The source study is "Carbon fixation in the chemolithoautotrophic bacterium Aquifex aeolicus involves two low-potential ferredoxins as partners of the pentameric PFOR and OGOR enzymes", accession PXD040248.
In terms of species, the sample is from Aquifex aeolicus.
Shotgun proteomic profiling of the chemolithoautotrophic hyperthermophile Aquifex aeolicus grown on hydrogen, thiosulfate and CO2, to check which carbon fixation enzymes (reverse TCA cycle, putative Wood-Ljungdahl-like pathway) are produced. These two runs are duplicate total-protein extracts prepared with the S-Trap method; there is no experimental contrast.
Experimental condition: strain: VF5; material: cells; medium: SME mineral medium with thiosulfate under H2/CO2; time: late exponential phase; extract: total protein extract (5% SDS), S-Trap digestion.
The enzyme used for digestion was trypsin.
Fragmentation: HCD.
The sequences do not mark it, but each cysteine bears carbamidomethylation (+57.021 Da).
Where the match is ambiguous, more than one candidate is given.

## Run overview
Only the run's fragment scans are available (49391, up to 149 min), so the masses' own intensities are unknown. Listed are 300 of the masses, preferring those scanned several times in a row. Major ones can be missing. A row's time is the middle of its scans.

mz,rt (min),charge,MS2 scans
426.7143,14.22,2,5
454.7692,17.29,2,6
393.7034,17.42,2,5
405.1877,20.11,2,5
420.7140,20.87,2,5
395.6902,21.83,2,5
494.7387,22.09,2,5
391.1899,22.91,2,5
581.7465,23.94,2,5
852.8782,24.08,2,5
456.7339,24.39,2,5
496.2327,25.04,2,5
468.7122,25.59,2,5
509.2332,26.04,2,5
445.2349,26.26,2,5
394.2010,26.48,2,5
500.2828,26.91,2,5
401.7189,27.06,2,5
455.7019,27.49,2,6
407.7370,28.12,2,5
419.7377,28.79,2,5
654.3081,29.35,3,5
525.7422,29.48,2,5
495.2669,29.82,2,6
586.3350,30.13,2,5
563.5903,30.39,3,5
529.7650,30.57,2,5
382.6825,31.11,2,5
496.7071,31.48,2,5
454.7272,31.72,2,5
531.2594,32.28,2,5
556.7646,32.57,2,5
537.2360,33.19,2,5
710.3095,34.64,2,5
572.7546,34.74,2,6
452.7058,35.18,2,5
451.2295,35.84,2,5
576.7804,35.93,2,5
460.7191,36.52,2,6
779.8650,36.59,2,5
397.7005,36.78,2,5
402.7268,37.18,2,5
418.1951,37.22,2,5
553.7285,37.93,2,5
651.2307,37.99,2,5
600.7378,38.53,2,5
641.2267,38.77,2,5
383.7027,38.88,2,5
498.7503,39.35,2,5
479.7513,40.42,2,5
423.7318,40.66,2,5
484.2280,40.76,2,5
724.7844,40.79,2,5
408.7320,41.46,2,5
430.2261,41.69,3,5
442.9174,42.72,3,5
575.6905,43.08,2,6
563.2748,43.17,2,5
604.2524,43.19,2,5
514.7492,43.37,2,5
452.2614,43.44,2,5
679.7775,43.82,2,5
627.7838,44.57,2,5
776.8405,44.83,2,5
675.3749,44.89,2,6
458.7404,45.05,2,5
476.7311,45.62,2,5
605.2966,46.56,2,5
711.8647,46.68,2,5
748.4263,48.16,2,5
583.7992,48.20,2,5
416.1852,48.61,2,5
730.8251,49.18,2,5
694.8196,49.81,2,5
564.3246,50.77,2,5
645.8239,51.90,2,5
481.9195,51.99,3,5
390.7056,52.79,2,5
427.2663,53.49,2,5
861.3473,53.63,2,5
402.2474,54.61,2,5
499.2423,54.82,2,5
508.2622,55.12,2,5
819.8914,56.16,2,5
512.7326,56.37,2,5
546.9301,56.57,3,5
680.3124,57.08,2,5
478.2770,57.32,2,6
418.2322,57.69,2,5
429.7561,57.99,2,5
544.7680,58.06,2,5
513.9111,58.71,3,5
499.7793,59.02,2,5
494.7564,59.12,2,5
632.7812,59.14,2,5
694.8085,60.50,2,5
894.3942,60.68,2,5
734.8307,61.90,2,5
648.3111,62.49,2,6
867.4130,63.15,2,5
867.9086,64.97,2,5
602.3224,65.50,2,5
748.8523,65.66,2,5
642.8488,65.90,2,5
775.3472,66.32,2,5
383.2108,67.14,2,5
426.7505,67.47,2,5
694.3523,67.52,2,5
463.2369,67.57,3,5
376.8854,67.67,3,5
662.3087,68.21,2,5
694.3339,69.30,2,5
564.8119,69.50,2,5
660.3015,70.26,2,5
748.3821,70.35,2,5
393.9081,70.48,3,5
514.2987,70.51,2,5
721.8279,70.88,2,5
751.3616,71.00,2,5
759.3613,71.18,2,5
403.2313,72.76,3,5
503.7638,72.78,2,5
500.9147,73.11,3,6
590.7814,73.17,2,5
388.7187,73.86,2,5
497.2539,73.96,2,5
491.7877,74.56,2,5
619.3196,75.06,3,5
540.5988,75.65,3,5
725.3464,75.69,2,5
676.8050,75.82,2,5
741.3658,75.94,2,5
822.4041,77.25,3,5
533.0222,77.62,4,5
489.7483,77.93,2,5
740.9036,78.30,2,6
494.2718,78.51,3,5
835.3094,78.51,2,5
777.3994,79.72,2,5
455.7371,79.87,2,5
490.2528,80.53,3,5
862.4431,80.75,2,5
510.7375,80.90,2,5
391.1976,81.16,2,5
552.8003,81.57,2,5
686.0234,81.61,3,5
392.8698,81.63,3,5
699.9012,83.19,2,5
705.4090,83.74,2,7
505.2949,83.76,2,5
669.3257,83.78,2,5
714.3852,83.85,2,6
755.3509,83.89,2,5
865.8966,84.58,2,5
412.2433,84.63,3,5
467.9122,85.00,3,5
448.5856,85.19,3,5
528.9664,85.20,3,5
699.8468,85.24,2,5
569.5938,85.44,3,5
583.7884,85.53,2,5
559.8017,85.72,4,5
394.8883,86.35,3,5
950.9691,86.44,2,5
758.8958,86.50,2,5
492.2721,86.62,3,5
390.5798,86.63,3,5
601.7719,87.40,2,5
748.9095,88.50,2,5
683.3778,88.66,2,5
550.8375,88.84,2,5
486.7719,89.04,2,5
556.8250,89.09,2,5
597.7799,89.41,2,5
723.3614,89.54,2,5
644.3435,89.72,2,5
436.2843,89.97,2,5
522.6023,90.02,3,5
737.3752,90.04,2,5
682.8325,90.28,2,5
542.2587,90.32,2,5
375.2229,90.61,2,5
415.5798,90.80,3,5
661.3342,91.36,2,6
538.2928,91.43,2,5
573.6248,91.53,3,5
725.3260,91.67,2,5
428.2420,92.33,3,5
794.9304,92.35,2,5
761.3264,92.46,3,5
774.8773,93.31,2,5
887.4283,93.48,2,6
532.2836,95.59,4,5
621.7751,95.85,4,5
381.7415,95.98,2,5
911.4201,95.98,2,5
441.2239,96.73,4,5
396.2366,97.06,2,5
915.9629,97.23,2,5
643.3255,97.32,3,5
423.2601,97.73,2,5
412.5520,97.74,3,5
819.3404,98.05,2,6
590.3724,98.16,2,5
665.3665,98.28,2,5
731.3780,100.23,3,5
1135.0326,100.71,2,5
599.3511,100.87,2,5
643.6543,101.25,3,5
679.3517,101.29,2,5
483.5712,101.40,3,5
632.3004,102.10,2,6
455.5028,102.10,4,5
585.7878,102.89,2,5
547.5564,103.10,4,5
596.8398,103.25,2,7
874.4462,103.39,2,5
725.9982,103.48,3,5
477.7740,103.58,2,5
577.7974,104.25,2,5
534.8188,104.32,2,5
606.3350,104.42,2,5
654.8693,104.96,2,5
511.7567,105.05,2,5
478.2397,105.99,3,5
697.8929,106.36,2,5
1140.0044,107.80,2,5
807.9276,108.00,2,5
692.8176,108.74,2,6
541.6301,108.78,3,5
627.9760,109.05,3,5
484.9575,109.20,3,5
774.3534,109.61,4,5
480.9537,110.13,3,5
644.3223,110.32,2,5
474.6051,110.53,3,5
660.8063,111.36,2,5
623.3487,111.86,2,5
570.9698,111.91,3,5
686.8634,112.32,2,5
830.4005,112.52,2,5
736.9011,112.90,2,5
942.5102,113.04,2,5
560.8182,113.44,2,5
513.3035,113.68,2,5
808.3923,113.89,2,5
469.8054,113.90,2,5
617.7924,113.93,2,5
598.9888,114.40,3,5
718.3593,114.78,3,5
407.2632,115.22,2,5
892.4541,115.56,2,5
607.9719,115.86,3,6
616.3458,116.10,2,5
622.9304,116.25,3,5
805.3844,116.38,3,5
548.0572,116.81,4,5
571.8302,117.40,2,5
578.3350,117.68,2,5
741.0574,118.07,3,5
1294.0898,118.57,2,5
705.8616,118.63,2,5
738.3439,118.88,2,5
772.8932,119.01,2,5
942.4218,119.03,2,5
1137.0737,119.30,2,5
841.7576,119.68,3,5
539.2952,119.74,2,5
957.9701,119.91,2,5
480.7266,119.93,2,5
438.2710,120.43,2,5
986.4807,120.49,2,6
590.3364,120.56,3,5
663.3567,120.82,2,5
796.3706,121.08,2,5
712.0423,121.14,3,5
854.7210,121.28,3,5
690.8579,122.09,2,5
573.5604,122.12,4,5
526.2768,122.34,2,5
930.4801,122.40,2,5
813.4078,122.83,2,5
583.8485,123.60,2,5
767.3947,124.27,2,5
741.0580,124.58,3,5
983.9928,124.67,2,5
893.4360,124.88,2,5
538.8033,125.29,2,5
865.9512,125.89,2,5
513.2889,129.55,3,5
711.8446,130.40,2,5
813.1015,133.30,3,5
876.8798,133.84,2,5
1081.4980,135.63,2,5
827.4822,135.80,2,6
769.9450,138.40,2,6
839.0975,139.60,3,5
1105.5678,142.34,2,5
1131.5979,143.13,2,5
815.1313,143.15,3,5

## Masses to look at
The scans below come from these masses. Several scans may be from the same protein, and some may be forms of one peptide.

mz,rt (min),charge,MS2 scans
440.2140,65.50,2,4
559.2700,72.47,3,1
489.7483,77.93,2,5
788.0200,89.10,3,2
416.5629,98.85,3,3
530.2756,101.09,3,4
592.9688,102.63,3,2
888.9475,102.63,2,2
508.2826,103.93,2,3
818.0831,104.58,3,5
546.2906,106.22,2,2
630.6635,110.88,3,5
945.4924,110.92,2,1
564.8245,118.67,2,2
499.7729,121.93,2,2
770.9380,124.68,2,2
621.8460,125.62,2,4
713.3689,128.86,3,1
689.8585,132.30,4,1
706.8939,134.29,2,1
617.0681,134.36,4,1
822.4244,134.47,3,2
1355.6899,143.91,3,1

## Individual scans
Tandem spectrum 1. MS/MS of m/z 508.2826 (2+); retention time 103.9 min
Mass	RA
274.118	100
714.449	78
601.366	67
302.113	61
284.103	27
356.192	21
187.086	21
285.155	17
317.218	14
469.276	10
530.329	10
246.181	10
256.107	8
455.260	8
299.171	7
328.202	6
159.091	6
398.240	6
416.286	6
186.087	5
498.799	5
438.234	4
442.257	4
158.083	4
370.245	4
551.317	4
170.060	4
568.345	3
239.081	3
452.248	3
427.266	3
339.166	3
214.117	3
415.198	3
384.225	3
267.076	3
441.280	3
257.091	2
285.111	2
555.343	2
Peptide call: DWIANVAVK
P(correct): 99%
Other possibilities: none close
Source protein: Sulfide-quinone reductase (sqr, O67931)
Fragment assignments: y_2 at 246.181; y_3 at 317.218; y_4 at 416.286; y_5 at 530.329; y_6 at 601.366; y_7 at 714.449; b_2 at 302.113; b_3 at 415.198; y_8-NH3(2+) at 442.257; b_2-H2O at 284.103; a_2 at 274.118; int(AN) at 186.087; int(NV) at 214.117; int(ANV) at 285.155; int(IAN) at 299.171; int(ANVA) at 356.192; int(NVAV) at 384.225; int(IANV) at 398.240; imm. W at 159.091

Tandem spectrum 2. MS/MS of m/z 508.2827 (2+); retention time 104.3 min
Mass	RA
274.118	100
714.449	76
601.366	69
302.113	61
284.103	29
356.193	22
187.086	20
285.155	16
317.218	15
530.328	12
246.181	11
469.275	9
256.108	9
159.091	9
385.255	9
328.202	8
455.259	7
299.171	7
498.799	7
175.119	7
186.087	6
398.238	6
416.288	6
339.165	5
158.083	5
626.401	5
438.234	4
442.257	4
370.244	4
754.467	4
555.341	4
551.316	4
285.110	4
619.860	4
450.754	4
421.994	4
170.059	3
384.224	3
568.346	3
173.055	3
Same precursor as scan 1 and at about the same time. Shared peaks include scan 1's b_2, y_2, y_3, y_4, y_5, y_6 and y_7.
Peptide call: DWIANVAVK
P(correct): 99%
Other possibilities: none close
Source protein: Sulfide-quinone reductase (sqr, O67931)
Fragment assignments: y_2 at 246.181; y_3 at 317.218; y_4 at 416.288; y_5 at 530.328; y_6 at 601.366; y_7 at 714.449; b_2 at 302.113; y_8-NH3(2+) at 442.257; b_2-H2O at 284.103; a_2 at 274.118; int(AN) at 186.087; int(ANV) at 285.155; int(IAN) at 299.171; int(ANVA) at 356.193; int(NVAV) at 384.224; int(IANV) at 398.238; imm. W at 159.091

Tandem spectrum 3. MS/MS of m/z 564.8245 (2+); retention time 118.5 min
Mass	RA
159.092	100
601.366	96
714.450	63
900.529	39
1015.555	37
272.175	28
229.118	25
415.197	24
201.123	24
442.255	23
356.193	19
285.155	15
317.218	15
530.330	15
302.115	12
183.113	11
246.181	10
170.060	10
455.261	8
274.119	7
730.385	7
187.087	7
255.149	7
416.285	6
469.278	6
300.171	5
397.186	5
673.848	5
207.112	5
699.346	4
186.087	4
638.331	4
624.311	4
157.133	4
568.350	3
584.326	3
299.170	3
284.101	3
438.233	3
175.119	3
Against scan 2, the neutral mass is about 113.08 Da heavier. Shared peaks include scan 2's y_2, y_3, y_4, y_5, y_6 and y_7. Moved by the same mass: that scan's b_2 to 415.197 (b_3 here).
Peptide call: IDWIANVAVK
P(correct): 99%
Other possibilities: none close
Source protein: Sulfide-quinone reductase (sqr, O67931)
Fragment assignments: y_2 at 246.181; y_3 at 317.218; y_4 at 416.285; y_5 at 530.330; y_6 at 601.366; y_7 at 714.450; y_8 at 900.529; y_9 at 1015.555; b_2 at 229.118; b_3 at 415.197; y_8-NH3(2+) at 442.255; b_3-H2O at 397.186; a_2 at 201.123; int(AN) at 186.087; int(WI-CO) at 272.175; int(DW-CO) at 274.119; int(ANV) at 285.155; int(IAN) at 299.170; int(WI) at 300.171; int(DW) at 302.115; int(ANVA) at 356.193; imm. W at 159.092

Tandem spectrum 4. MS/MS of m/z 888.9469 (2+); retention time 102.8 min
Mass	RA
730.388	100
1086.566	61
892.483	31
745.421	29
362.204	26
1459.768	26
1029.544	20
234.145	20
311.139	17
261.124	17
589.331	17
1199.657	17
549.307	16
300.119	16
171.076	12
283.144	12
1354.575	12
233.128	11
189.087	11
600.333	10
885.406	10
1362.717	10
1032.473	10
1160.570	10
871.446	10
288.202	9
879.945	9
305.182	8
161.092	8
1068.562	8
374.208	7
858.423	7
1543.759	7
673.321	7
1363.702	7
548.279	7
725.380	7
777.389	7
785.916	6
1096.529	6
Peptide call: TSEPYLGHFGVGGIGASK
P(correct): 99%
Other possibilities: none close
Source protein: Sulfide-quinone reductase (sqr, O67931)
Fragment assignments: y_2 at 234.145; y_3 at 305.182; y_4 at 362.204; y_7 at 589.331; y_9 at 745.421; y_10 at 892.483; y_11 at 1029.544; y_12 at 1086.566; y_13 at 1199.657; y_13(2+) at 600.333; y_14 at 1362.717; y_15 at 1459.768; y_15(2+) at 730.388; b_2 at 189.087; b_8 at 885.406; b_9 at 1032.473; b_16 at 1543.759; y_12-H2O at 1068.562; y_16-H2O(2+) at 785.916; b_2-H2O at 171.076; b_3-H2O at 300.119; b_6-H2O at 673.321; a_2 at 161.092; parent-H2O(2+) at 879.945; int(PY-CO) at 233.128; int(PY) at 261.124; int(PYL) at 374.208

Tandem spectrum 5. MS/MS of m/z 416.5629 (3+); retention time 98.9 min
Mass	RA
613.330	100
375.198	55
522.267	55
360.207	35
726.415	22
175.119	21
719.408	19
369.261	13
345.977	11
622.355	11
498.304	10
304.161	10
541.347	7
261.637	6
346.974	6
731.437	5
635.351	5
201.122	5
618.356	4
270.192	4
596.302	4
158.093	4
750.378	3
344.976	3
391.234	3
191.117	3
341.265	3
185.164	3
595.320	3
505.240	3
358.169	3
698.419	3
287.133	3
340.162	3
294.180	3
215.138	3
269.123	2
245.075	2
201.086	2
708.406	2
Peptide call: RLVEDLFAER
P(correct): 99%
Other possibilities: none close
Source protein: Sulfide-quinone reductase (sqr, O67931)
Fragment assignments: y_1 at 175.119; y_2 at 304.161; y_3 at 375.198; y_4 at 522.267; y_4(2+) at 261.637; y_5 at 635.351; y_6 at 750.378; b_2 at 270.192; b_3 at 369.261; b_4 at 498.304; b_5 at 613.330; b_6 at 726.415; y_1-NH3 at 158.093; y_2-NH3 at 287.133; y_3-NH3 at 358.169; y_4-NH3 at 505.240; b_5-H2O at 595.320; b_5-NH3 at 596.302; b_6-H2O at 708.406; a_3 at 341.265; a_6 at 698.419; int(AE) at 201.086; int(ED) at 245.075

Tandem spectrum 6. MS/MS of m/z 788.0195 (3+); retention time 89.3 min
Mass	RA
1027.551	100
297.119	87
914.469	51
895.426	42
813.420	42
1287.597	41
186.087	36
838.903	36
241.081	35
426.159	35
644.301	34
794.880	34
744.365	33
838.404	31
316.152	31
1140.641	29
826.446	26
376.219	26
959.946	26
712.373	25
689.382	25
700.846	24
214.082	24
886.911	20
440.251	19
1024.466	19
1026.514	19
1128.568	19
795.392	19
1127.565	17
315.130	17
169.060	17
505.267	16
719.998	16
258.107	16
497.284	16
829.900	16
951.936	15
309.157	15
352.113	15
Peptide call: EGQEENSTSICTAEHALETQK
P(correct): 99%
Other possibilities: none close
Source protein: Sulfide-quinone reductase (sqr, O67931)
Fragment assignments: y_3 at 376.219; y_4 at 505.267; y_6 at 689.382; y_7 at 826.446; y_9 at 1026.514; y_10 at 1127.565; y_11 at 1287.597; y_11(2+) at 644.301; y_12(2+) at 700.846; y_13(2+) at 744.365; y_14(2+) at 794.880; y_15(2+) at 838.404; y_16(2+) at 895.426; y_17(2+) at 959.946; y_18(2+) at 1024.466; b_3 at 315.130; y_15-NH3(2+) at 829.900; y_16-NH3(2+) at 886.911; b_2-H2O at 169.060; b_3-H2O at 297.119; b_4-H2O at 426.159; int(GQ) at 186.087; int(QE) at 258.107; y_15(2+) 13C at 838.903; y_10 13C at 1128.568

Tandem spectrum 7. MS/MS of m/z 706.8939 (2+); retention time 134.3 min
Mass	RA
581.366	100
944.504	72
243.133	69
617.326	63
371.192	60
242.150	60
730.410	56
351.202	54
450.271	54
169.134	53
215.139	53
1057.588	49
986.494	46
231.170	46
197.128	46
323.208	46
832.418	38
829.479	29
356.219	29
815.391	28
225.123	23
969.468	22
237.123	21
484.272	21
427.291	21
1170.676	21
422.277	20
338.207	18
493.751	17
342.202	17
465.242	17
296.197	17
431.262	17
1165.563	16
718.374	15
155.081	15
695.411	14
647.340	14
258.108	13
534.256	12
Peptide call: LQELYANPGPVVI
P(correct): 99%
Other possibilities: none close
Source protein: Sulfide-quinone reductase (sqr, O67931)
Fragment assignments: y_2 at 231.170; y_4 at 427.291; y_6 at 581.366; y_7 at 695.411; b_2 at 242.150; b_3 at 371.192; b_4 at 484.272; b_5 at 647.340; b_6 at 718.374; b_7 at 832.418; b_9 at 986.494; b_2-NH3 at 225.123; b_7-NH3 at 815.391; b_9-NH3 at 969.468; int(PVV) at 296.197; int(PGPV) at 351.202; int(PGPVV) at 450.271; int(QELY) at 534.256

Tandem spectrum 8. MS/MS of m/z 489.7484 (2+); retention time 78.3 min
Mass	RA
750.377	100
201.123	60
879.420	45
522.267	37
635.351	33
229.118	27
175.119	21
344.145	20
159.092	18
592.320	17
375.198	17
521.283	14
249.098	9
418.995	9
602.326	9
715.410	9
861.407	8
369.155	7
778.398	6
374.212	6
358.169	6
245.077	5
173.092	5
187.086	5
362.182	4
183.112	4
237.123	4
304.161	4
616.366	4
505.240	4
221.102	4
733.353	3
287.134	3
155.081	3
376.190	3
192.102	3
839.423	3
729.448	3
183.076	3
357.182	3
Against scan 5, the neutral mass is about 269.18 Da lighter. Recurring here: that scan's y_1, y_2, y_3, y_4, y_5 and y_6. Shifted by that mass: scan 5's b_4 to 229.118 (b_2 here), b_5 to 344.145 (b_3 here).
Peptide call: VEDLFAER
P(correct): 99%
Other possibilities: none close
Source protein: Sulfide-quinone reductase (sqr, O67931)
Fragment assignments: y_1 at 175.119; y_2 at 304.161; y_3 at 375.198; y_4 at 522.267; y_5 at 635.351; y_6 at 750.377; y_7 at 879.420; b_2 at 229.118; b_3 at 344.145; y_2-NH3 at 287.134; y_3-NH3 at 358.169; y_4-NH3 at 505.240; y_6-NH3 at 733.353; y_7-H2O at 861.407; a_2 at 201.123; int(ED) at 245.077

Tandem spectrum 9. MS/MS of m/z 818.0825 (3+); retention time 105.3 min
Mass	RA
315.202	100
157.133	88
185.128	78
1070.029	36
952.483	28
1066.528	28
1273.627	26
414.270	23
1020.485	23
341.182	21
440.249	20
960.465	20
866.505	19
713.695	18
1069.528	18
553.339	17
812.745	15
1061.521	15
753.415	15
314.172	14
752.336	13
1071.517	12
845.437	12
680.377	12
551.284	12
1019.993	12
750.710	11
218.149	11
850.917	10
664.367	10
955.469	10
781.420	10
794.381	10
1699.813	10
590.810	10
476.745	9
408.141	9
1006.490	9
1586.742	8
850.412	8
Peptide call: AIEPDKVIYEDLNGNTHEVPAK
P(correct): 99%
Other possibilities: none close
Source protein: Sulfide-quinone reductase (sqr, O67931)
Fragment assignments: y_2 at 218.149; y_3 at 315.202; y_4 at 414.270; y_6 at 680.377; y_7 at 781.420; y_9 at 952.483; y_9(2+) at 476.745; y_10 at 1066.528; y_14 at 1586.742; y_15 at 1699.813; y_15(2+) at 850.412; y_19(2+) at 1070.029; y_19(3+) at 713.695; b_2 at 185.128; b_3 at 314.172; b_7 at 753.415; b_8 at 866.505; b_11 at 1273.627; b_17(2+) at 955.469; b_18(2+) at 1019.993; b_19(2+) at 1069.528; y_19-NH3(2+) at 1061.521; a_2 at 157.133; int(PDK) at 341.182; int(YED) at 408.141; int(PDKV) at 440.249; y_15(2+) 13C at 850.917; b_18(2+) 13C at 1020.485

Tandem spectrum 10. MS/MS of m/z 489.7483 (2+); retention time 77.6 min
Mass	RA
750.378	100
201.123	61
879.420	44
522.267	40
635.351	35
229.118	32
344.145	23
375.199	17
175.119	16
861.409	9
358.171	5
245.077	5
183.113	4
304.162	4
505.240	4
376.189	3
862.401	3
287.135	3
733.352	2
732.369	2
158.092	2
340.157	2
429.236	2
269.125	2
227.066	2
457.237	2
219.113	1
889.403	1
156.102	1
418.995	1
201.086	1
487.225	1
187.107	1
The same precursor as scan 8. The peaks in common include that scan's b_3, y_1, y_2, y_3, y_4, y_5, y_6 and y_7.
Peptide call: VEDLFAER
P(correct): 99%
Other possibilities: none close
Source protein: Sulfide-quinone reductase (sqr, O67931)
Fragment assignments: y_1 at 175.119; y_2 at 304.162; y_3 at 375.199; y_4 at 522.267; y_5 at 635.351; y_6 at 750.378; y_7 at 879.420; b_2 at 229.118; b_3 at 344.145; y_1-NH3 at 158.092; y_2-NH3 at 287.135; y_3-NH3 at 358.171; y_4-NH3 at 505.240; y_6-H2O at 732.369; y_6-NH3 at 733.352; y_7-H2O at 861.409; y_7-NH3 at 862.401; a_2 at 201.123; int(AE) at 201.086; int(FA) at 219.113; int(ED-H2O) at 227.066; int(ED) at 245.077; int(DLF) at 376.189

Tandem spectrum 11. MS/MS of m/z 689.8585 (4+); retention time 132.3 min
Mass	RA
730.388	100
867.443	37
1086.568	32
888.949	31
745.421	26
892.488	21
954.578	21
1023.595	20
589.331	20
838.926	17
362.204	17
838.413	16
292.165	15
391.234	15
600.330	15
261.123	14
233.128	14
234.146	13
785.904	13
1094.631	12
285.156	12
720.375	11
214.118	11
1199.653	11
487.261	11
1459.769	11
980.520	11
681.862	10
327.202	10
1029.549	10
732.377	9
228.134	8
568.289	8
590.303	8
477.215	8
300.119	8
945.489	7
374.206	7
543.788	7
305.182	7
Against scan 4, this peptide measures about 979.53 Da heavier. Shared peaks include scan 4's y_9, y_10, y_11, y_12, y_13, y_13(2+), y_15 and y_15(2+).
Peptide call: YKVPMTFITSEPYLGHFGVGGIGASK
P(correct): 99%
Other possibilities: none close
Source protein: Sulfide-quinone reductase (sqr, O67931)
Fragment assignments: y_2 at 234.146; y_3 at 305.182; y_4 at 362.204; y_7 at 589.331; y_9 at 745.421; y_10 at 892.488; y_11 at 1029.549; y_12 at 1086.568; y_12(2+) at 543.788; y_13 at 1199.653; y_13(2+) at 600.330; y_14(2+) at 681.862; y_15 at 1459.769; y_15(2+) at 730.388; y_15(3+) at 487.261; y_18(2+) at 888.949; y_19(2+) at 945.489; b_2 at 292.165; b_3 at 391.234; b_6 at 720.375; b_7 at 867.443; b_8 at 980.520; y_16-H2O(2+) at 785.904; b_3-NH3 at 374.206; int(GVG) at 214.118; int(GGI) at 228.134; int(PY-CO) at 233.128; int(PY) at 261.123; int(GGIG) at 285.156; int(VGGI) at 327.202; int(PMTF) at 477.215; int(PYLGH) at 568.289; int(PMTFI) at 590.303

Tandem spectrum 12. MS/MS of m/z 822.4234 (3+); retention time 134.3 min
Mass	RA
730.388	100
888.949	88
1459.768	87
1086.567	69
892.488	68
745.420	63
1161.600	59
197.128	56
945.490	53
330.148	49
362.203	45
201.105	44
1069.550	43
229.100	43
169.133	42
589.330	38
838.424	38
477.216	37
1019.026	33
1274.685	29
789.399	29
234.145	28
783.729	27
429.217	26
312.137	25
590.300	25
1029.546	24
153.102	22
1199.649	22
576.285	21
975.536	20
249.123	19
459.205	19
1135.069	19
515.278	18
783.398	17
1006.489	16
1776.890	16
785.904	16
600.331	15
Relative to scan 11, this peptide measures about 291.16 Da lighter. Recurring here: scan 11's y_11, y_12, y_13, y_13(2+), y_15, y_15(2+), y_18(2+) and y_19(2+). Moved by the same mass: that scan's b_6 to 429.217 (b_4 here), b_7 to 576.285 (b_5 here).
Peptide call: VPMTFITSEPYLGHFGVGGIGASK
P(correct): 99%
Other possibilities: none close
Source protein: Sulfide-quinone reductase (sqr, O67931)
Fragment assignments: y_2 at 234.145; y_4 at 362.203; y_7 at 589.330; y_9 at 745.420; y_10 at 892.488; y_11 at 1029.546; y_11(2+) at 515.278; y_12 at 1086.567; y_13 at 1199.649; y_13(2+) at 600.331; y_15 at 1459.768; y_15(2+) at 730.388; y_17(2+) at 838.424; y_18 at 1776.890; y_18(2+) at 888.949; y_19(2+) at 945.490; y_20(2+) at 1019.026; y_21(2+) at 1069.550; y_22(2+) at 1135.069; y_23(3+) at 789.399; b_2 at 197.128; b_4 at 429.217; b_5 at 576.285; b_9 at 1006.489; y_16-H2O(2+) at 785.904; a_2 at 169.133; int(PM-CO) at 201.105; int(PM) at 229.100; int(TF) at 249.123; int(PMT-H2O) at 312.137; int(PMT) at 330.148; int(PMTF) at 477.216; int(PMTFI) at 590.300

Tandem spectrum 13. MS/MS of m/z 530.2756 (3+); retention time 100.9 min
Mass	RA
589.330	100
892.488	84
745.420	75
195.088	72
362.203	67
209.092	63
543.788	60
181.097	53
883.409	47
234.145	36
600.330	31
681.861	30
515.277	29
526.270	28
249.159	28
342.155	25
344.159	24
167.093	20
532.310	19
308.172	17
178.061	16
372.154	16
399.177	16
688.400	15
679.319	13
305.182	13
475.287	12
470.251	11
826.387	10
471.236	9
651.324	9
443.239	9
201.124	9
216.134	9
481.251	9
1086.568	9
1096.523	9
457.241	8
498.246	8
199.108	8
Compared with scan 4, this peptide measures about 188.07 Da lighter. Recurring here: that scan's y_2, y_3, y_4, y_7, y_9, y_10, y_12 and y_13(2+).
Peptide call: EPYLGHFGVGGIGASK
P(correct): 99%
Other possibilities: none close
Source protein: Sulfide-quinone reductase (sqr, O67931)
Fragment assignments: y_2 at 234.145; y_3 at 305.182; y_4 at 362.203; y_5 at 475.287; y_6 at 532.310; y_7 at 589.330; y_8 at 688.400; y_9 at 745.420; y_10 at 892.488; y_11(2+) at 515.277; y_12 at 1086.568; y_12(2+) at 543.788; y_13(2+) at 600.330; y_14(2+) at 681.861; y_2-H2O at 216.134; b_2-H2O at 209.092; b_3-H2O at 372.154; b_6-H2O at 679.319; b_7-H2O at 826.387; b_8-H2O at 883.409; b_11-H2O at 1096.523; a_2 at 199.108; int(GH-CO) at 167.093; int(GH) at 195.088; int(LGH) at 308.172; int(GHF) at 342.155; int(GHFG) at 399.177; int(YLGH) at 471.236

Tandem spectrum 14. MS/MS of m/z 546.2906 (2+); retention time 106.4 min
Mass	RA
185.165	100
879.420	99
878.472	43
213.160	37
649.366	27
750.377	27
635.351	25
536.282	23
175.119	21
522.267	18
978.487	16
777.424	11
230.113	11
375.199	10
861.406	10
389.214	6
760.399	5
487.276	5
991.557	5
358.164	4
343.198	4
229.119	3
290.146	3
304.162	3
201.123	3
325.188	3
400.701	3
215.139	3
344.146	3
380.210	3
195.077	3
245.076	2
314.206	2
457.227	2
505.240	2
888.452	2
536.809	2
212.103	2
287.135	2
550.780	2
Against scan 8, this peptide measures about 113.08 Da heavier. Shared peaks include that scan's y_1, y_2, y_3, y_4, y_5, y_6 and y_7. Moved by the same mass: that scan's b_3 to 457.227 (b_4 here).
Peptide call: LVEDLFAER
P(correct): 99%
Other possibilities: none close
Source protein: Sulfide-quinone reductase (sqr, O67931)
Fragment assignments: y_1 at 175.119; y_2 at 304.162; y_3 at 375.199; y_4 at 522.267; y_5 at 635.351; y_6 at 750.377; y_7 at 879.420; y_8 at 978.487; b_2 at 213.160; b_4 at 457.227; y_2-NH3 at 287.135; y_4-NH3 at 505.240; y_7-H2O at 861.406; a_2 at 185.165; a_3 at 314.206; int(VE-CO) at 201.123; int(VE) at 229.119; int(ED) at 245.076; int(VED) at 344.146; int(EDL) at 358.164
Probably co-isolated: VLTQLFVDR (2+, m/z 545.82): y_2 at 290.146; y_3 at 389.214; y_4 at 536.282; y_5 at 649.366; y_6 at 777.424; y_7 at 878.472; y_8 at 991.557

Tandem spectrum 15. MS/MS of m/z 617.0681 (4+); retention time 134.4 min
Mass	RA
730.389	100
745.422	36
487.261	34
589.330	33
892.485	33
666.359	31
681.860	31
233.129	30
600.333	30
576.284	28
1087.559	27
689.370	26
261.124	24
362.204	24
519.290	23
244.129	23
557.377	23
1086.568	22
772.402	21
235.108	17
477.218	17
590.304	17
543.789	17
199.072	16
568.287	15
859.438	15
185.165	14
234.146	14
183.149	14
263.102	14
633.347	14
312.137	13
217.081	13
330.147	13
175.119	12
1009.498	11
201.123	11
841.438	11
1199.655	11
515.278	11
The same neutral mass as scan 12, at another charge and at about the same time. Shared peaks include that scan's y_7, y_9, y_10, y_11(2+), y_12, y_13, y_13(2+) and y_15(2+).
Peptide call: VPMTFITSEPYLGHFGVGGIGASK
P(correct): 99%
Other possibilities: none close
Source protein: Sulfide-quinone reductase (sqr, O67931)
Fragment assignments: y_2 at 234.146; y_4 at 362.204; y_7 at 589.330; y_9 at 745.422; y_10 at 892.485; y_11(2+) at 515.278; y_12 at 1086.568; y_12(2+) at 543.789; y_13 at 1199.655; y_13(2+) at 600.333; y_14(2+) at 681.860; y_15(2+) at 730.389; y_15(3+) at 487.261; b_5 at 576.284; b_6 at 689.370; b_7-H2O at 772.402; b_8-H2O at 859.438; int(SE-H2O) at 199.072; int(SE) at 217.081; int(PY-CO) at 233.129; int(PY) at 261.124; int(PMT-H2O) at 312.137; int(PMT) at 330.147; int(PMTF) at 477.218; int(PYLGH) at 568.287; int(PMTFI) at 590.304

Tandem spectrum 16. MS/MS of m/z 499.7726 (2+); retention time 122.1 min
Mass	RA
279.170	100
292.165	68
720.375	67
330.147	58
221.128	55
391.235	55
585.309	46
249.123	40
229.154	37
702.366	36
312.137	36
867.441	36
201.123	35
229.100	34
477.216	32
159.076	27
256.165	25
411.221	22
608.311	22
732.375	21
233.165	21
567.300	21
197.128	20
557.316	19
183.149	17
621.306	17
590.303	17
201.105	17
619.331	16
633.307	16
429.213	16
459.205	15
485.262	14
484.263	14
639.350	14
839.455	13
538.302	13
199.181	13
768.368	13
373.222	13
Against scan 11, this peptide measures about 1757.87 Da lighter. Shared peaks include that scan's b_2, b_3, b_6 and b_7.
Peptide call: YKVPMTFI
P(correct): 98%
Other possibilities: none close
Source protein: Sulfide-quinone reductase (sqr, O67931)
Fragment assignments: y_2 at 279.170; y_5 at 608.311; b_2 at 292.165; b_3 at 391.235; b_5 at 619.331; b_6 at 720.375; b_7 at 867.441; y_5-H2O at 590.303; b_3-H2O at 373.222; b_6-H2O at 702.366; int(PMT-H2O) at 312.137; int(PMT) at 330.147; int(VPMT) at 429.213; int(PMTF) at 477.216

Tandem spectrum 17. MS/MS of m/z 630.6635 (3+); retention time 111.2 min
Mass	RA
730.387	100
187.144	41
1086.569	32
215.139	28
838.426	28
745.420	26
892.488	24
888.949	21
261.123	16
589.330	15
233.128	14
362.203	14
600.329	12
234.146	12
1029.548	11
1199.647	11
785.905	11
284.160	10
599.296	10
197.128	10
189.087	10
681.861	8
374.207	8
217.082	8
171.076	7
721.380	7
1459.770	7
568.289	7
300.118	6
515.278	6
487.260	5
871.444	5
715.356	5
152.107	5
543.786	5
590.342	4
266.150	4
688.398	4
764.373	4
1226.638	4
Against scan 4, the neutral mass is about 113.09 Da heavier. Shared peaks include scan 4's y_9, y_10, y_11, y_12, y_13, y_13(2+), y_15 and y_15(2+).
Peptide call: ITSEPYLGHFGVGGIGASK
P(correct): 99%
Other possibilities: none close
Source protein: Sulfide-quinone reductase (sqr, O67931)
Fragment assignments: y_2 at 234.146; y_4 at 362.203; y_7 at 589.330; y_8 at 688.398; y_9 at 745.420; y_10 at 892.488; y_11 at 1029.548; y_11(2+) at 515.278; y_12 at 1086.569; y_12(2+) at 543.786; y_13 at 1199.647; y_13(2+) at 600.329; y_14(2+) at 681.861; y_15 at 1459.770; y_15(2+) at 730.387; y_17(2+) at 838.426; y_18(2+) at 888.949; b_2 at 215.139; y_15-H2O(2+) at 721.380; y_16-H2O(2+) at 785.905; b_2-H2O at 197.128; b_3-H2O at 284.160; a_2 at 187.144; int(TS-H2O) at 171.076; int(TS) at 189.087; int(SE) at 217.082; int(PY-CO) at 233.128; int(PY) at 261.123; int(PYL) at 374.207; int(PYLGH) at 568.289; int(PYLGHF) at 715.356

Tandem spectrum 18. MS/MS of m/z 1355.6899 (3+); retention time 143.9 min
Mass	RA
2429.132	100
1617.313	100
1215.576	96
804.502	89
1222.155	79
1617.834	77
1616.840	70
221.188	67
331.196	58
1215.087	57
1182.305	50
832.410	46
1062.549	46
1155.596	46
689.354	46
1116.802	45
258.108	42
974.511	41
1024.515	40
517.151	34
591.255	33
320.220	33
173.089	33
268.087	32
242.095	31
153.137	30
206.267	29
Peptide call: LQELYANPGPVVIGAIPGVSCFGPAYEFALMLHYELK selected as M+1
P(correct): 35%
Other possibilities: LQELYAN(deam)PGPVVIGAIPGVSCFGPAYEFALMLHYELK 15%; LQ(deam)ELYANPGPVVIGAIPGVSCFGPAYEFALMLHYELK 10%; anything else 40%
Source protein: Sulfide-quinone reductase (sqr, O67931), if the peptide is right
Fragment assignments for the first candidate: y_5 at 689.354; y_21 at 2429.132; y_21(2+) at 1215.087; y_30(2+) at 1616.840; b_7 at 832.410

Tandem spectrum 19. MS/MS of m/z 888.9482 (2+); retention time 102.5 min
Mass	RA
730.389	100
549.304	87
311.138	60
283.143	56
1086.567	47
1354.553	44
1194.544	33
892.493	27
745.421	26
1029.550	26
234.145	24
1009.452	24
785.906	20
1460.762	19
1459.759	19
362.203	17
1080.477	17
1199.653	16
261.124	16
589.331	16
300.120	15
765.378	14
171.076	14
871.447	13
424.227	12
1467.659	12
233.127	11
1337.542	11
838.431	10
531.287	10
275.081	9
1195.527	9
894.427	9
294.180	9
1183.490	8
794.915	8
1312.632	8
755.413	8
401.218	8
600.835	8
Same precursor as scan 4 and at about the same time. The peaks in common include scan 4's y_7, y_9, y_10, y_11, y_12, y_13, y_15 and y_15(2+).
Peptide call: TSEPYLGHFGVGGIGASK
P(correct): 99%
Other possibilities: none close
Source protein: Sulfide-quinone reductase (sqr, O67931)
Fragment assignments: y_2 at 234.145; y_4 at 362.203; y_7 at 589.331; y_9 at 745.421; y_10 at 892.493; y_11 at 1029.550; y_12 at 1086.567; y_13 at 1199.653; y_15 at 1459.759; y_15(2+) at 730.389; y_16(2+) at 794.915; y_17(2+) at 838.431; y_16-H2O(2+) at 785.906; b_2-H2O at 171.076; b_3-H2O at 300.120; int(PY-CO) at 233.127; int(PY) at 261.124; y_15 13C at 1460.762

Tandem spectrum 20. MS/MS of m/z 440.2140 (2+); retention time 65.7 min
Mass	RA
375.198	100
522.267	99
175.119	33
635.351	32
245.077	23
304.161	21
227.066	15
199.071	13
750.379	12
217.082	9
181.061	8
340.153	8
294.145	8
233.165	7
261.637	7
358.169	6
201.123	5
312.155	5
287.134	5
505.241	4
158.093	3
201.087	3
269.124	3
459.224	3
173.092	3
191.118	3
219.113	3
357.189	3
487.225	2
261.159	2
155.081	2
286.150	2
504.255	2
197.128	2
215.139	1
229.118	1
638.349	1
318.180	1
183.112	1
Relative to scan 10, this peptide measures about 99.07 Da lighter. Recurring here: scan 10's y_1, y_2, y_3, y_4, y_5 and y_6. Moved by the same mass: that scan's b_3 to 245.077 (b_2 here).
Peptide call: EDLFAER
P(correct): 99%
Other possibilities: none close
Source protein: Sulfide-quinone reductase (sqr, O67931)
Fragment assignments: y_1 at 175.119; y_2 at 304.161; y_3 at 375.198; y_4 at 522.267; y_4(2+) at 261.637; y_5 at 635.351; y_5(2+) at 318.180; y_6 at 750.379; b_2 at 245.077; y_1-NH3 at 158.093; y_2-H2O at 286.150; y_2-NH3 at 287.134; y_3-H2O at 357.189; y_3-NH3 at 358.169; y_4-H2O at 504.255; y_4-NH3 at 505.241; b_2-H2O at 227.066; b_3-H2O at 340.153; a_2 at 217.082; int(AE-CO) at 173.092; int(FA-CO) at 191.118; int(AE) at 201.087; int(DL-CO) at 201.123; int(FA) at 219.113; int(DL) at 229.118; int(LF-CO) at 233.165; int(LF) at 261.159

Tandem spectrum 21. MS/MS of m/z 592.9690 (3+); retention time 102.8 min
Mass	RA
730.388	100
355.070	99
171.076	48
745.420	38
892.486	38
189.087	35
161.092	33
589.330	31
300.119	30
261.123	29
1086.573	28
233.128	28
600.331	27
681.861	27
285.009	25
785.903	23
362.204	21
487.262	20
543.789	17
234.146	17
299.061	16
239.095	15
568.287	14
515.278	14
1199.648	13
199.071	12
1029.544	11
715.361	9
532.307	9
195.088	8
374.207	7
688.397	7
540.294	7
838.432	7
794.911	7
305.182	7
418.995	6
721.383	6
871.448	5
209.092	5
Same neutral mass as scan 19, in a different charge state and at about the same time. The peaks in common include that scan's y_9, y_10, y_11, y_12, y_13, y_15(2+), y_16(2+) and y_17(2+).
Peptide call: TSEPYLGHFGVGGIGASK
P(correct): 99%
Other possibilities: none close
Source protein: Sulfide-quinone reductase (sqr, O67931)
Fragment assignments: y_2 at 234.146; y_3 at 305.182; y_4 at 362.204; y_6 at 532.307; y_7 at 589.330; y_8 at 688.397; y_9 at 745.420; y_10 at 892.486; y_11 at 1029.544; y_11(2+) at 515.278; y_12 at 1086.573; y_12(2+) at 543.789; y_13 at 1199.648; y_13(2+) at 600.331; y_14(2+) at 681.861; y_15(2+) at 730.388; y_15(3+) at 487.262; y_16(2+) at 794.911; y_17(2+) at 838.432; b_2 at 189.087; y_15-H2O(2+) at 721.383; y_16-H2O(2+) at 785.903; b_2-H2O at 171.076; b_3-H2O at 300.119; a_2 at 161.092; int(GH) at 195.088; int(PY-CO) at 233.128; int(PY) at 261.123; int(PYL) at 374.207; int(PYLGH) at 568.287; int(PYLGHF) at 715.361

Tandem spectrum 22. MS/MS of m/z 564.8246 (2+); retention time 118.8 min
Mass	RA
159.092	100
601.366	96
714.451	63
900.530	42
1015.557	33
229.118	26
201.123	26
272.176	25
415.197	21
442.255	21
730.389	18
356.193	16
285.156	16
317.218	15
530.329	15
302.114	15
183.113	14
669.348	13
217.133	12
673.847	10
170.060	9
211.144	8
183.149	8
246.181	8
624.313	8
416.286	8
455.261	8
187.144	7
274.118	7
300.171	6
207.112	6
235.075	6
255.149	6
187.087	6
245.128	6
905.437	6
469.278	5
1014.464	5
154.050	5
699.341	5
The same precursor as scan 3 and at about the same time. The peaks in common include scan 3's y_2, y_3, y_4, y_5, y_6, y_7, y_8 and y_9.
Peptide call: IDWIANVAVK
P(correct): 99%
Other possibilities: none close
Source protein: Sulfide-quinone reductase (sqr, O67931)
Fragment assignments: y_2 at 246.181; y_3 at 317.218; y_4 at 416.286; y_5 at 530.329; y_6 at 601.366; y_7 at 714.451; y_8 at 900.530; y_9 at 1015.557; b_2 at 229.118; b_3 at 415.197; y_8-NH3(2+) at 442.255; a_2 at 201.123; int(WI-CO) at 272.176; int(DW-CO) at 274.118; int(ANV) at 285.156; int(WI) at 300.171; int(DW) at 302.114; int(ANVA) at 356.193; imm. W at 159.092

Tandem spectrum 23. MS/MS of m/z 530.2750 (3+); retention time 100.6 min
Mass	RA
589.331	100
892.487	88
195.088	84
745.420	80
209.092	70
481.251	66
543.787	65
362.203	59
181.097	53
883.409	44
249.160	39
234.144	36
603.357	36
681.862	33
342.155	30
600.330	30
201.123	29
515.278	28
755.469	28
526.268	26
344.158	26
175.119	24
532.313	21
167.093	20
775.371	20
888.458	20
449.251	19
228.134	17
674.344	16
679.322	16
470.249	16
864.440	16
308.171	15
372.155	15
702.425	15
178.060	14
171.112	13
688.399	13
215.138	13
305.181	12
The same precursor as scan 13 and at about the same time. The peaks in common include that scan's y_7, y_8, y_9, y_10, y_11(2+), y_12(2+), y_13(2+) and y_14(2+).
Peptide call: EPYLGHFGVGGIGASK
P(correct): 99%
Other possibilities: none close
Source protein: Sulfide-quinone reductase (sqr, O67931)
Fragment assignments: y_2 at 234.144; y_3 at 305.181; y_4 at 362.203; y_6 at 532.313; y_7 at 589.331; y_8 at 688.399; y_9 at 745.420; y_10 at 892.487; y_11(2+) at 515.278; y_12(2+) at 543.787; y_13(2+) at 600.330; y_14(2+) at 681.862; b_2-H2O at 209.092; b_3-H2O at 372.155; b_6-H2O at 679.322; b_8-H2O at 883.409; int(GH-CO) at 167.093; int(LG) at 171.112; int(GH) at 195.088; int(GGI) at 228.134; int(LGH) at 308.171; int(GHF) at 342.155

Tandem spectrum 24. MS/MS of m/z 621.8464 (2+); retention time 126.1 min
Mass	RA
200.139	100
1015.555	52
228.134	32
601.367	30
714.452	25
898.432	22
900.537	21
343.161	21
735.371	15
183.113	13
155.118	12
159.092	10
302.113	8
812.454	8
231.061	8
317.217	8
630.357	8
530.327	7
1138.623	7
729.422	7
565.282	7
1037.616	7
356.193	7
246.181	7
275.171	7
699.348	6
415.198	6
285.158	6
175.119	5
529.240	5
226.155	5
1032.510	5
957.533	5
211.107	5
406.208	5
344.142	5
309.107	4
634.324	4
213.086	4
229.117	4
Relative to scan 22, this peptide measures about 114.04 Da heavier. Recurring here: that scan's y_2, y_3, y_5, y_6, y_7, y_8 and y_9. Shifted by that mass: that scan's b_2 to 343.161 (b_3 here), b_3 to 529.240 (b_4 here).
Peptide call: NIDWIANVAVK
P(correct): 99%
Other possibilities: none close
Source protein: Sulfide-quinone reductase (sqr, O67931)
Fragment assignments: y_2 at 246.181; y_3 at 317.217; y_5 at 530.327; y_6 at 601.367; y_7 at 714.452; y_8 at 900.537; y_9 at 1015.555; b_2 at 228.134; b_3 at 343.161; b_4 at 529.240; b_2-NH3 at 211.107; a_2 at 200.139; int(ID) at 229.117; int(DW) at 302.113; int(ANVA) at 356.193; int(IDW) at 415.198; imm. W at 159.092

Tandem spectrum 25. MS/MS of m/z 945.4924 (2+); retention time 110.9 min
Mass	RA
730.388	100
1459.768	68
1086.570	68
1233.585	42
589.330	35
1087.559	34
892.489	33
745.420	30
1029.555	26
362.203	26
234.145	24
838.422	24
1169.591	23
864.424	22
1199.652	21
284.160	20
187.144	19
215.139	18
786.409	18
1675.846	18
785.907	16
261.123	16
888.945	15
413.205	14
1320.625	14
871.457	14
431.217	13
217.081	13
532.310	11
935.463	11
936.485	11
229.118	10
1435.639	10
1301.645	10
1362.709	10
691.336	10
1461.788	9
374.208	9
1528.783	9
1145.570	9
The same neutral mass as scan 17, in a different charge state and at about the same time. Recurring here: that scan's y_10, y_11, y_12, y_13, y_15, y_15(2+), y_17(2+) and y_18(2+).
Peptide call: ITSEPYLGHFGVGGIGASK
P(correct): 99%
Other possibilities: none close
Source protein: Sulfide-quinone reductase (sqr, O67931)
Fragment assignments: y_2 at 234.145; y_4 at 362.203; y_6 at 532.310; y_7 at 589.330; y_9 at 745.420; y_10 at 892.489; y_11 at 1029.555; y_12 at 1086.570; y_13 at 1199.652; y_14 at 1362.709; y_15 at 1459.768; y_15(2+) at 730.388; y_17 at 1675.846; y_17(2+) at 838.422; y_18(2+) at 888.945; b_2 at 215.139; b_4 at 431.217; b_6 at 691.336; b_10 at 1145.570; b_12 at 1301.645; b_15 at 1528.783; y_16-H2O(2+) at 785.907; b_3-H2O at 284.160; b_4-H2O at 413.205; b_7-H2O at 786.409; a_2 at 187.144; parent-H2O(2+) at 936.485; int(SE) at 217.081; int(PY) at 261.123; int(PYL) at 374.208

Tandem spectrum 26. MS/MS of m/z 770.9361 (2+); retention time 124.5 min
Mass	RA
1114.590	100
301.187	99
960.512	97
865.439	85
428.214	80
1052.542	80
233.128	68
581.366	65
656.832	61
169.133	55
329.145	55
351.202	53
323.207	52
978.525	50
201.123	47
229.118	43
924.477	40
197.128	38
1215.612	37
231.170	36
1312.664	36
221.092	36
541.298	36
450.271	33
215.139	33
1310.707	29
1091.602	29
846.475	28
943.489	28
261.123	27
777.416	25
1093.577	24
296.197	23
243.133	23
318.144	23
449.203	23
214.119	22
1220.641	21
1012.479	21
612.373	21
Relative to scan 7, this peptide measures about 128.08 Da heavier. Shared peaks include scan 7's y_2 and y_6. Shifted by that mass: that scan's b_6 to 846.475 (b_7 here), b_7 to 960.512 (b_8 here), b_9 to 1114.590 (b_10 here).
Peptide call: KLQELYANPGPVVI
P(correct): 70%
Other possibilities: anything else 30%
Source protein: Sulfide-quinone reductase (sqr, O67931), if the peptide is right
Fragment assignments: y_2 at 231.170; y_6 at 581.366; b_5 at 612.373; b_7 at 846.475; b_8 at 960.512; b_10 at 1114.590; b_12 at 1310.707; b_8-NH3 at 943.489; int(PVV) at 296.197; int(PGPV) at 351.202; int(PGPVV) at 450.271

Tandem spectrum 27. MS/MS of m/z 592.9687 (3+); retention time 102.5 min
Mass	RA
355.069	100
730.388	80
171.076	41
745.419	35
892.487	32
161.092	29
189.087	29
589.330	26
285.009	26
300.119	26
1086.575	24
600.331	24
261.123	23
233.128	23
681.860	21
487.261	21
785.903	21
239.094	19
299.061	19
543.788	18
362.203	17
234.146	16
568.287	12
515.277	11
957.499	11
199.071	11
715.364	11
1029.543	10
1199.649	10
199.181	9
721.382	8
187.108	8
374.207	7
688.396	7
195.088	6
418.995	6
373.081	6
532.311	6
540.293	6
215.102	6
The same precursor as scan 21 and at about the same time. Shared peaks include scan 21's y_11(2+), y_12, y_12(2+), y_13, y_13(2+), y_14(2+), y_15(2+) and y_15(3+).
Peptide call: TSEPYLGHFGVGGIGASK
P(correct): 99%
Other possibilities: none close
Source protein: Sulfide-quinone reductase (sqr, O67931)
Fragment assignments: y_2 at 234.146; y_4 at 362.203; y_6 at 532.311; y_7 at 589.330; y_8 at 688.396; y_9 at 745.419; y_10 at 892.487; y_11 at 1029.543; y_11(2+) at 515.277; y_12 at 1086.575; y_12(2+) at 543.788; y_13 at 1199.649; y_13(2+) at 600.331; y_14(2+) at 681.860; y_15(2+) at 730.388; y_15(3+) at 487.261; b_2 at 189.087; y_15-H2O(2+) at 721.382; y_16-H2O(2+) at 785.903; b_2-H2O at 171.076; b_3-H2O at 300.119; a_2 at 161.092; int(GH) at 195.088; int(PY-CO) at 233.128; int(PY) at 261.123; int(PYL) at 374.207; int(PYLGH) at 568.287

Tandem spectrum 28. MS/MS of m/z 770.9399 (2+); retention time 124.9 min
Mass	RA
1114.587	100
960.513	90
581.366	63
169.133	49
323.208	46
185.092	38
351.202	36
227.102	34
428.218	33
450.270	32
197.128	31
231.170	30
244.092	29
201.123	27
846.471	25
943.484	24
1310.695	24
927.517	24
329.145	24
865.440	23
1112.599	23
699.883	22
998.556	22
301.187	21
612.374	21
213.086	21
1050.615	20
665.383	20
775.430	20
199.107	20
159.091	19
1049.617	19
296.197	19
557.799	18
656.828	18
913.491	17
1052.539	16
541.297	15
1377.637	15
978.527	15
Relative to scan 7, this peptide measures about 128.09 Da heavier. Recurring here: that scan's y_2 and y_6. Shifted by that mass: that scan's b_4 to 612.374 (b_5 here), b_5 to 775.430 (b_6 here), b_6 to 846.471 (b_7 here), b_7 to 960.513 (b_8 here), b_9 to 1114.587 (b_10 here).
Peptide call: KLQELYANPGPVVI
P(correct): 90%
Other possibilities: none close
Source protein: Sulfide-quinone reductase (sqr, O67931)
Fragment assignments: y_2 at 231.170; y_6 at 581.366; b_5 at 612.374; b_6 at 775.430; b_7 at 846.471; b_8 at 960.513; b_10 at 1114.587; b_10(2+) at 557.799; b_12 at 1310.695; b_8-NH3 at 943.484; int(PVV) at 296.197; int(PGPV) at 351.202; int(PGPVV) at 450.270

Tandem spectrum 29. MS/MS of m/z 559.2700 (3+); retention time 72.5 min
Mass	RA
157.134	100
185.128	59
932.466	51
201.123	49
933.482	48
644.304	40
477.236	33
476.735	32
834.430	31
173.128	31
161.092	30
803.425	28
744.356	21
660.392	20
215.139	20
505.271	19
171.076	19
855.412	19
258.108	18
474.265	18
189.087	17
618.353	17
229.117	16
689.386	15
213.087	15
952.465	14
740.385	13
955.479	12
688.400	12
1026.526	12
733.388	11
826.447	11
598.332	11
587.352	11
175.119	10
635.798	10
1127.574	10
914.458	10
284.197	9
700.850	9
Relative to scan 6, the neutral mass is about 686.25 Da lighter. The peaks in common include scan 6's y_4, y_6, y_7, y_9, y_10, y_11(2+), y_12(2+) and y_13(2+).
Peptide call: STSICTAEHALETQK
P(correct): 99%
Other possibilities: none close
Source protein: Sulfide-quinone reductase (sqr, O67931)
Fragment assignments: y_4 at 505.271; y_5 at 618.353; y_6 at 689.386; y_7 at 826.447; y_8 at 955.479; y_9 at 1026.526; y_10 at 1127.574; y_11(2+) at 644.304; y_12(2+) at 700.850; y_13(2+) at 744.356; b_2 at 189.087; y_11-NH3(2+) at 635.798; b_2-H2O at 171.076; b_3-H2O at 258.108; a_2 at 161.092

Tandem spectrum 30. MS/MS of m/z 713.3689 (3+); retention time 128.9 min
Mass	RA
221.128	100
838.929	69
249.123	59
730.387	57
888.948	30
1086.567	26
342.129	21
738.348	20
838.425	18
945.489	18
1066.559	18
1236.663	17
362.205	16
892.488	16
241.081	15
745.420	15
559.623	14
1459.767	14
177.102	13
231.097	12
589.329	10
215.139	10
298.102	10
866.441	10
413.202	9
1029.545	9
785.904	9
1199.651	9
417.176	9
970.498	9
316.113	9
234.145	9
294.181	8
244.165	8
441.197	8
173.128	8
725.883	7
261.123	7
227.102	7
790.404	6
Compared with scan 25, this peptide measures about 248.11 Da heavier. Recurring here: that scan's y_9, y_10, y_11, y_12, y_13, y_15, y_15(2+) and y_17(2+).
Peptide call: TFITSEPYLGHFGVGGIGASK
P(correct): 99%
Other possibilities: none close
Source protein: Sulfide-quinone reductase (sqr, O67931)
Fragment assignments: y_2 at 234.145; y_7 at 589.329; y_9 at 745.420; y_10 at 892.488; y_11 at 1029.545; y_12 at 1086.567; y_13 at 1199.651; y_15 at 1459.767; y_15(2+) at 730.387; y_17(2+) at 838.425; y_19(2+) at 945.489; b_2 at 249.123; b_3 at 362.205; b_17(2+) at 888.948; y_16-H2O(2+) at 785.904; a_2 at 221.128; int(IT) at 215.139; int(EP) at 227.102; int(PY) at 261.123

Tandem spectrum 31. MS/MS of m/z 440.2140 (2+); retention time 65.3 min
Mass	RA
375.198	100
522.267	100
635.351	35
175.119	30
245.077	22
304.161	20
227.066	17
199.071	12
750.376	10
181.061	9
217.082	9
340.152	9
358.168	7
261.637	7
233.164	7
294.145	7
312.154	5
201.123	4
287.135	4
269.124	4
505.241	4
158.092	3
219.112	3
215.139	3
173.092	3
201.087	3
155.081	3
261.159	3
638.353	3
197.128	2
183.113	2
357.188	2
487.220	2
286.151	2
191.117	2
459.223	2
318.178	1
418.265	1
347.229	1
The same precursor as scan 20 and at about the same time. The peaks in common include scan 20's y_1, y_2, y_3, y_4, y_4(2+), y_5, y_5(2+) and y_6.
Peptide call: EDLFAER
P(correct): 99%
Other possibilities: none close
Source protein: Sulfide-quinone reductase (sqr, O67931)
Fragment assignments: y_1 at 175.119; y_2 at 304.161; y_3 at 375.198; y_4 at 522.267; y_4(2+) at 261.637; y_5 at 635.351; y_5(2+) at 318.178; y_6 at 750.376; b_2 at 245.077; y_1-NH3 at 158.092; y_2-H2O at 286.151; y_2-NH3 at 287.135; y_3-H2O at 357.188; y_4-NH3 at 505.241; b_2-H2O at 227.066; b_3-H2O at 340.152; b_4-H2O at 487.220; a_2 at 217.082; int(AE-CO) at 173.092; int(FA-CO) at 191.117; int(AE) at 201.087; int(FA) at 219.112; int(LF-CO) at 233.164; int(LF) at 261.159

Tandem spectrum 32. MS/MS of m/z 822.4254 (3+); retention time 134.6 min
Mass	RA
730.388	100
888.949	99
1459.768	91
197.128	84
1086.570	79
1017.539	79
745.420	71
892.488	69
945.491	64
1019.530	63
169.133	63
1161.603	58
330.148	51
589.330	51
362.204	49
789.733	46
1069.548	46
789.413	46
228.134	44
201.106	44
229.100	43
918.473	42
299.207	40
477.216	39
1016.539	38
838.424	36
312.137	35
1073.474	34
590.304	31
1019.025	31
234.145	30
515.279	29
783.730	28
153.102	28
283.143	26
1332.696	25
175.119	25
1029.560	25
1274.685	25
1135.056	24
The same precursor as scan 12 and at about the same time. Shared peaks include scan 12's y_12, y_15, y_15(2+), y_17(2+), y_18(2+), y_19(2+), y_20(2+) and y_21(2+).
Peptide call: VPMTFITSEPYLGHFGVGGIGASK
P(correct): 99%
Other possibilities: none close
Source protein: Sulfide-quinone reductase (sqr, O67931)
Fragment assignments: y_2 at 234.145; y_4 at 362.204; y_7 at 589.330; y_9 at 745.420; y_10 at 892.488; y_11(2+) at 515.279; y_12 at 1086.570; y_15 at 1459.768; y_15(2+) at 730.388; y_17(2+) at 838.424; y_18(2+) at 888.949; y_19(2+) at 945.491; y_20(2+) at 1019.025; y_21(2+) at 1069.548; b_2 at 197.128; a_2 at 169.133; int(PM-CO) at 201.106; int(GGI) at 228.134; int(PM) at 229.100; int(PMT-H2O) at 312.137; int(PMT) at 330.148; int(PMTF) at 477.216; int(PMTFI) at 590.304; y_20(2+) 13C at 1019.530

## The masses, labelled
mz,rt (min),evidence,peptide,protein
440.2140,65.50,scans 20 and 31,EDLFAER,sqr
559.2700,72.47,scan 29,STSICTAEHALETQK,sqr
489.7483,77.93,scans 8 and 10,VEDLFAER,sqr
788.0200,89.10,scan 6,EGQEENSTSICTAEHALETQK,sqr
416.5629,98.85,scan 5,RLVEDLFAER,sqr
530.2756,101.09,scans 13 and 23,EPYLGHFGVGGIGASK,sqr
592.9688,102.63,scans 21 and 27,TSEPYLGHFGVGGIGASK,sqr
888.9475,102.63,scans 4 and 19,TSEPYLGHFGVGGIGASK,sqr
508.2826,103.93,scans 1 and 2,DWIANVAVK,sqr
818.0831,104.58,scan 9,AIEPDKVIYEDLNGNTHEVPAK,sqr
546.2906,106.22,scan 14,LVEDLFAER,sqr
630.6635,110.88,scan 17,ITSEPYLGHFGVGGIGASK,sqr
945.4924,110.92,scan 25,ITSEPYLGHFGVGGIGASK,sqr
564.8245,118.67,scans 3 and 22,IDWIANVAVK,sqr
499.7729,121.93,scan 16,YKVPMTFI,sqr
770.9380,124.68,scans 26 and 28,KLQELYANPGPVVI,sqr
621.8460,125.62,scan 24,NIDWIANVAVK,sqr
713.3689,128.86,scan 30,TFITSEPYLGHFGVGGIGASK,sqr
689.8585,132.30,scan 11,YKVPMTFITSEPYLGHFGVGGIGASK,sqr
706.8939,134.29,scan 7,LQELYANPGPVVI,sqr
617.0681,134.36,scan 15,VPMTFITSEPYLGHFGVGGIGASK,sqr
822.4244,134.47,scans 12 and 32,VPMTFITSEPYLGHFGVGGIGASK,sqr
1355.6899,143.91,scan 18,LQELYANPGPVVIGAIPGVSCFGPAYEFALMLHYELK selected as M+1 (only a guess),"sqr, if the peptide is right"

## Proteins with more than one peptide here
- Scans 1, 2, 3, 4, 5, 6, 7, 8, 9, 10, 11, 12, 13, 14, 15, 16, 17, 19, 20, 21, 22, 23, 24, 25, 27, 28, 29, 30, 31 and 32: 19 peptides of Sulfide-quinone reductase (sqr, O67931). These scans cover residues 114-148 and 178-246 of its 430 residues. Scans 18 and 26 may belong here too.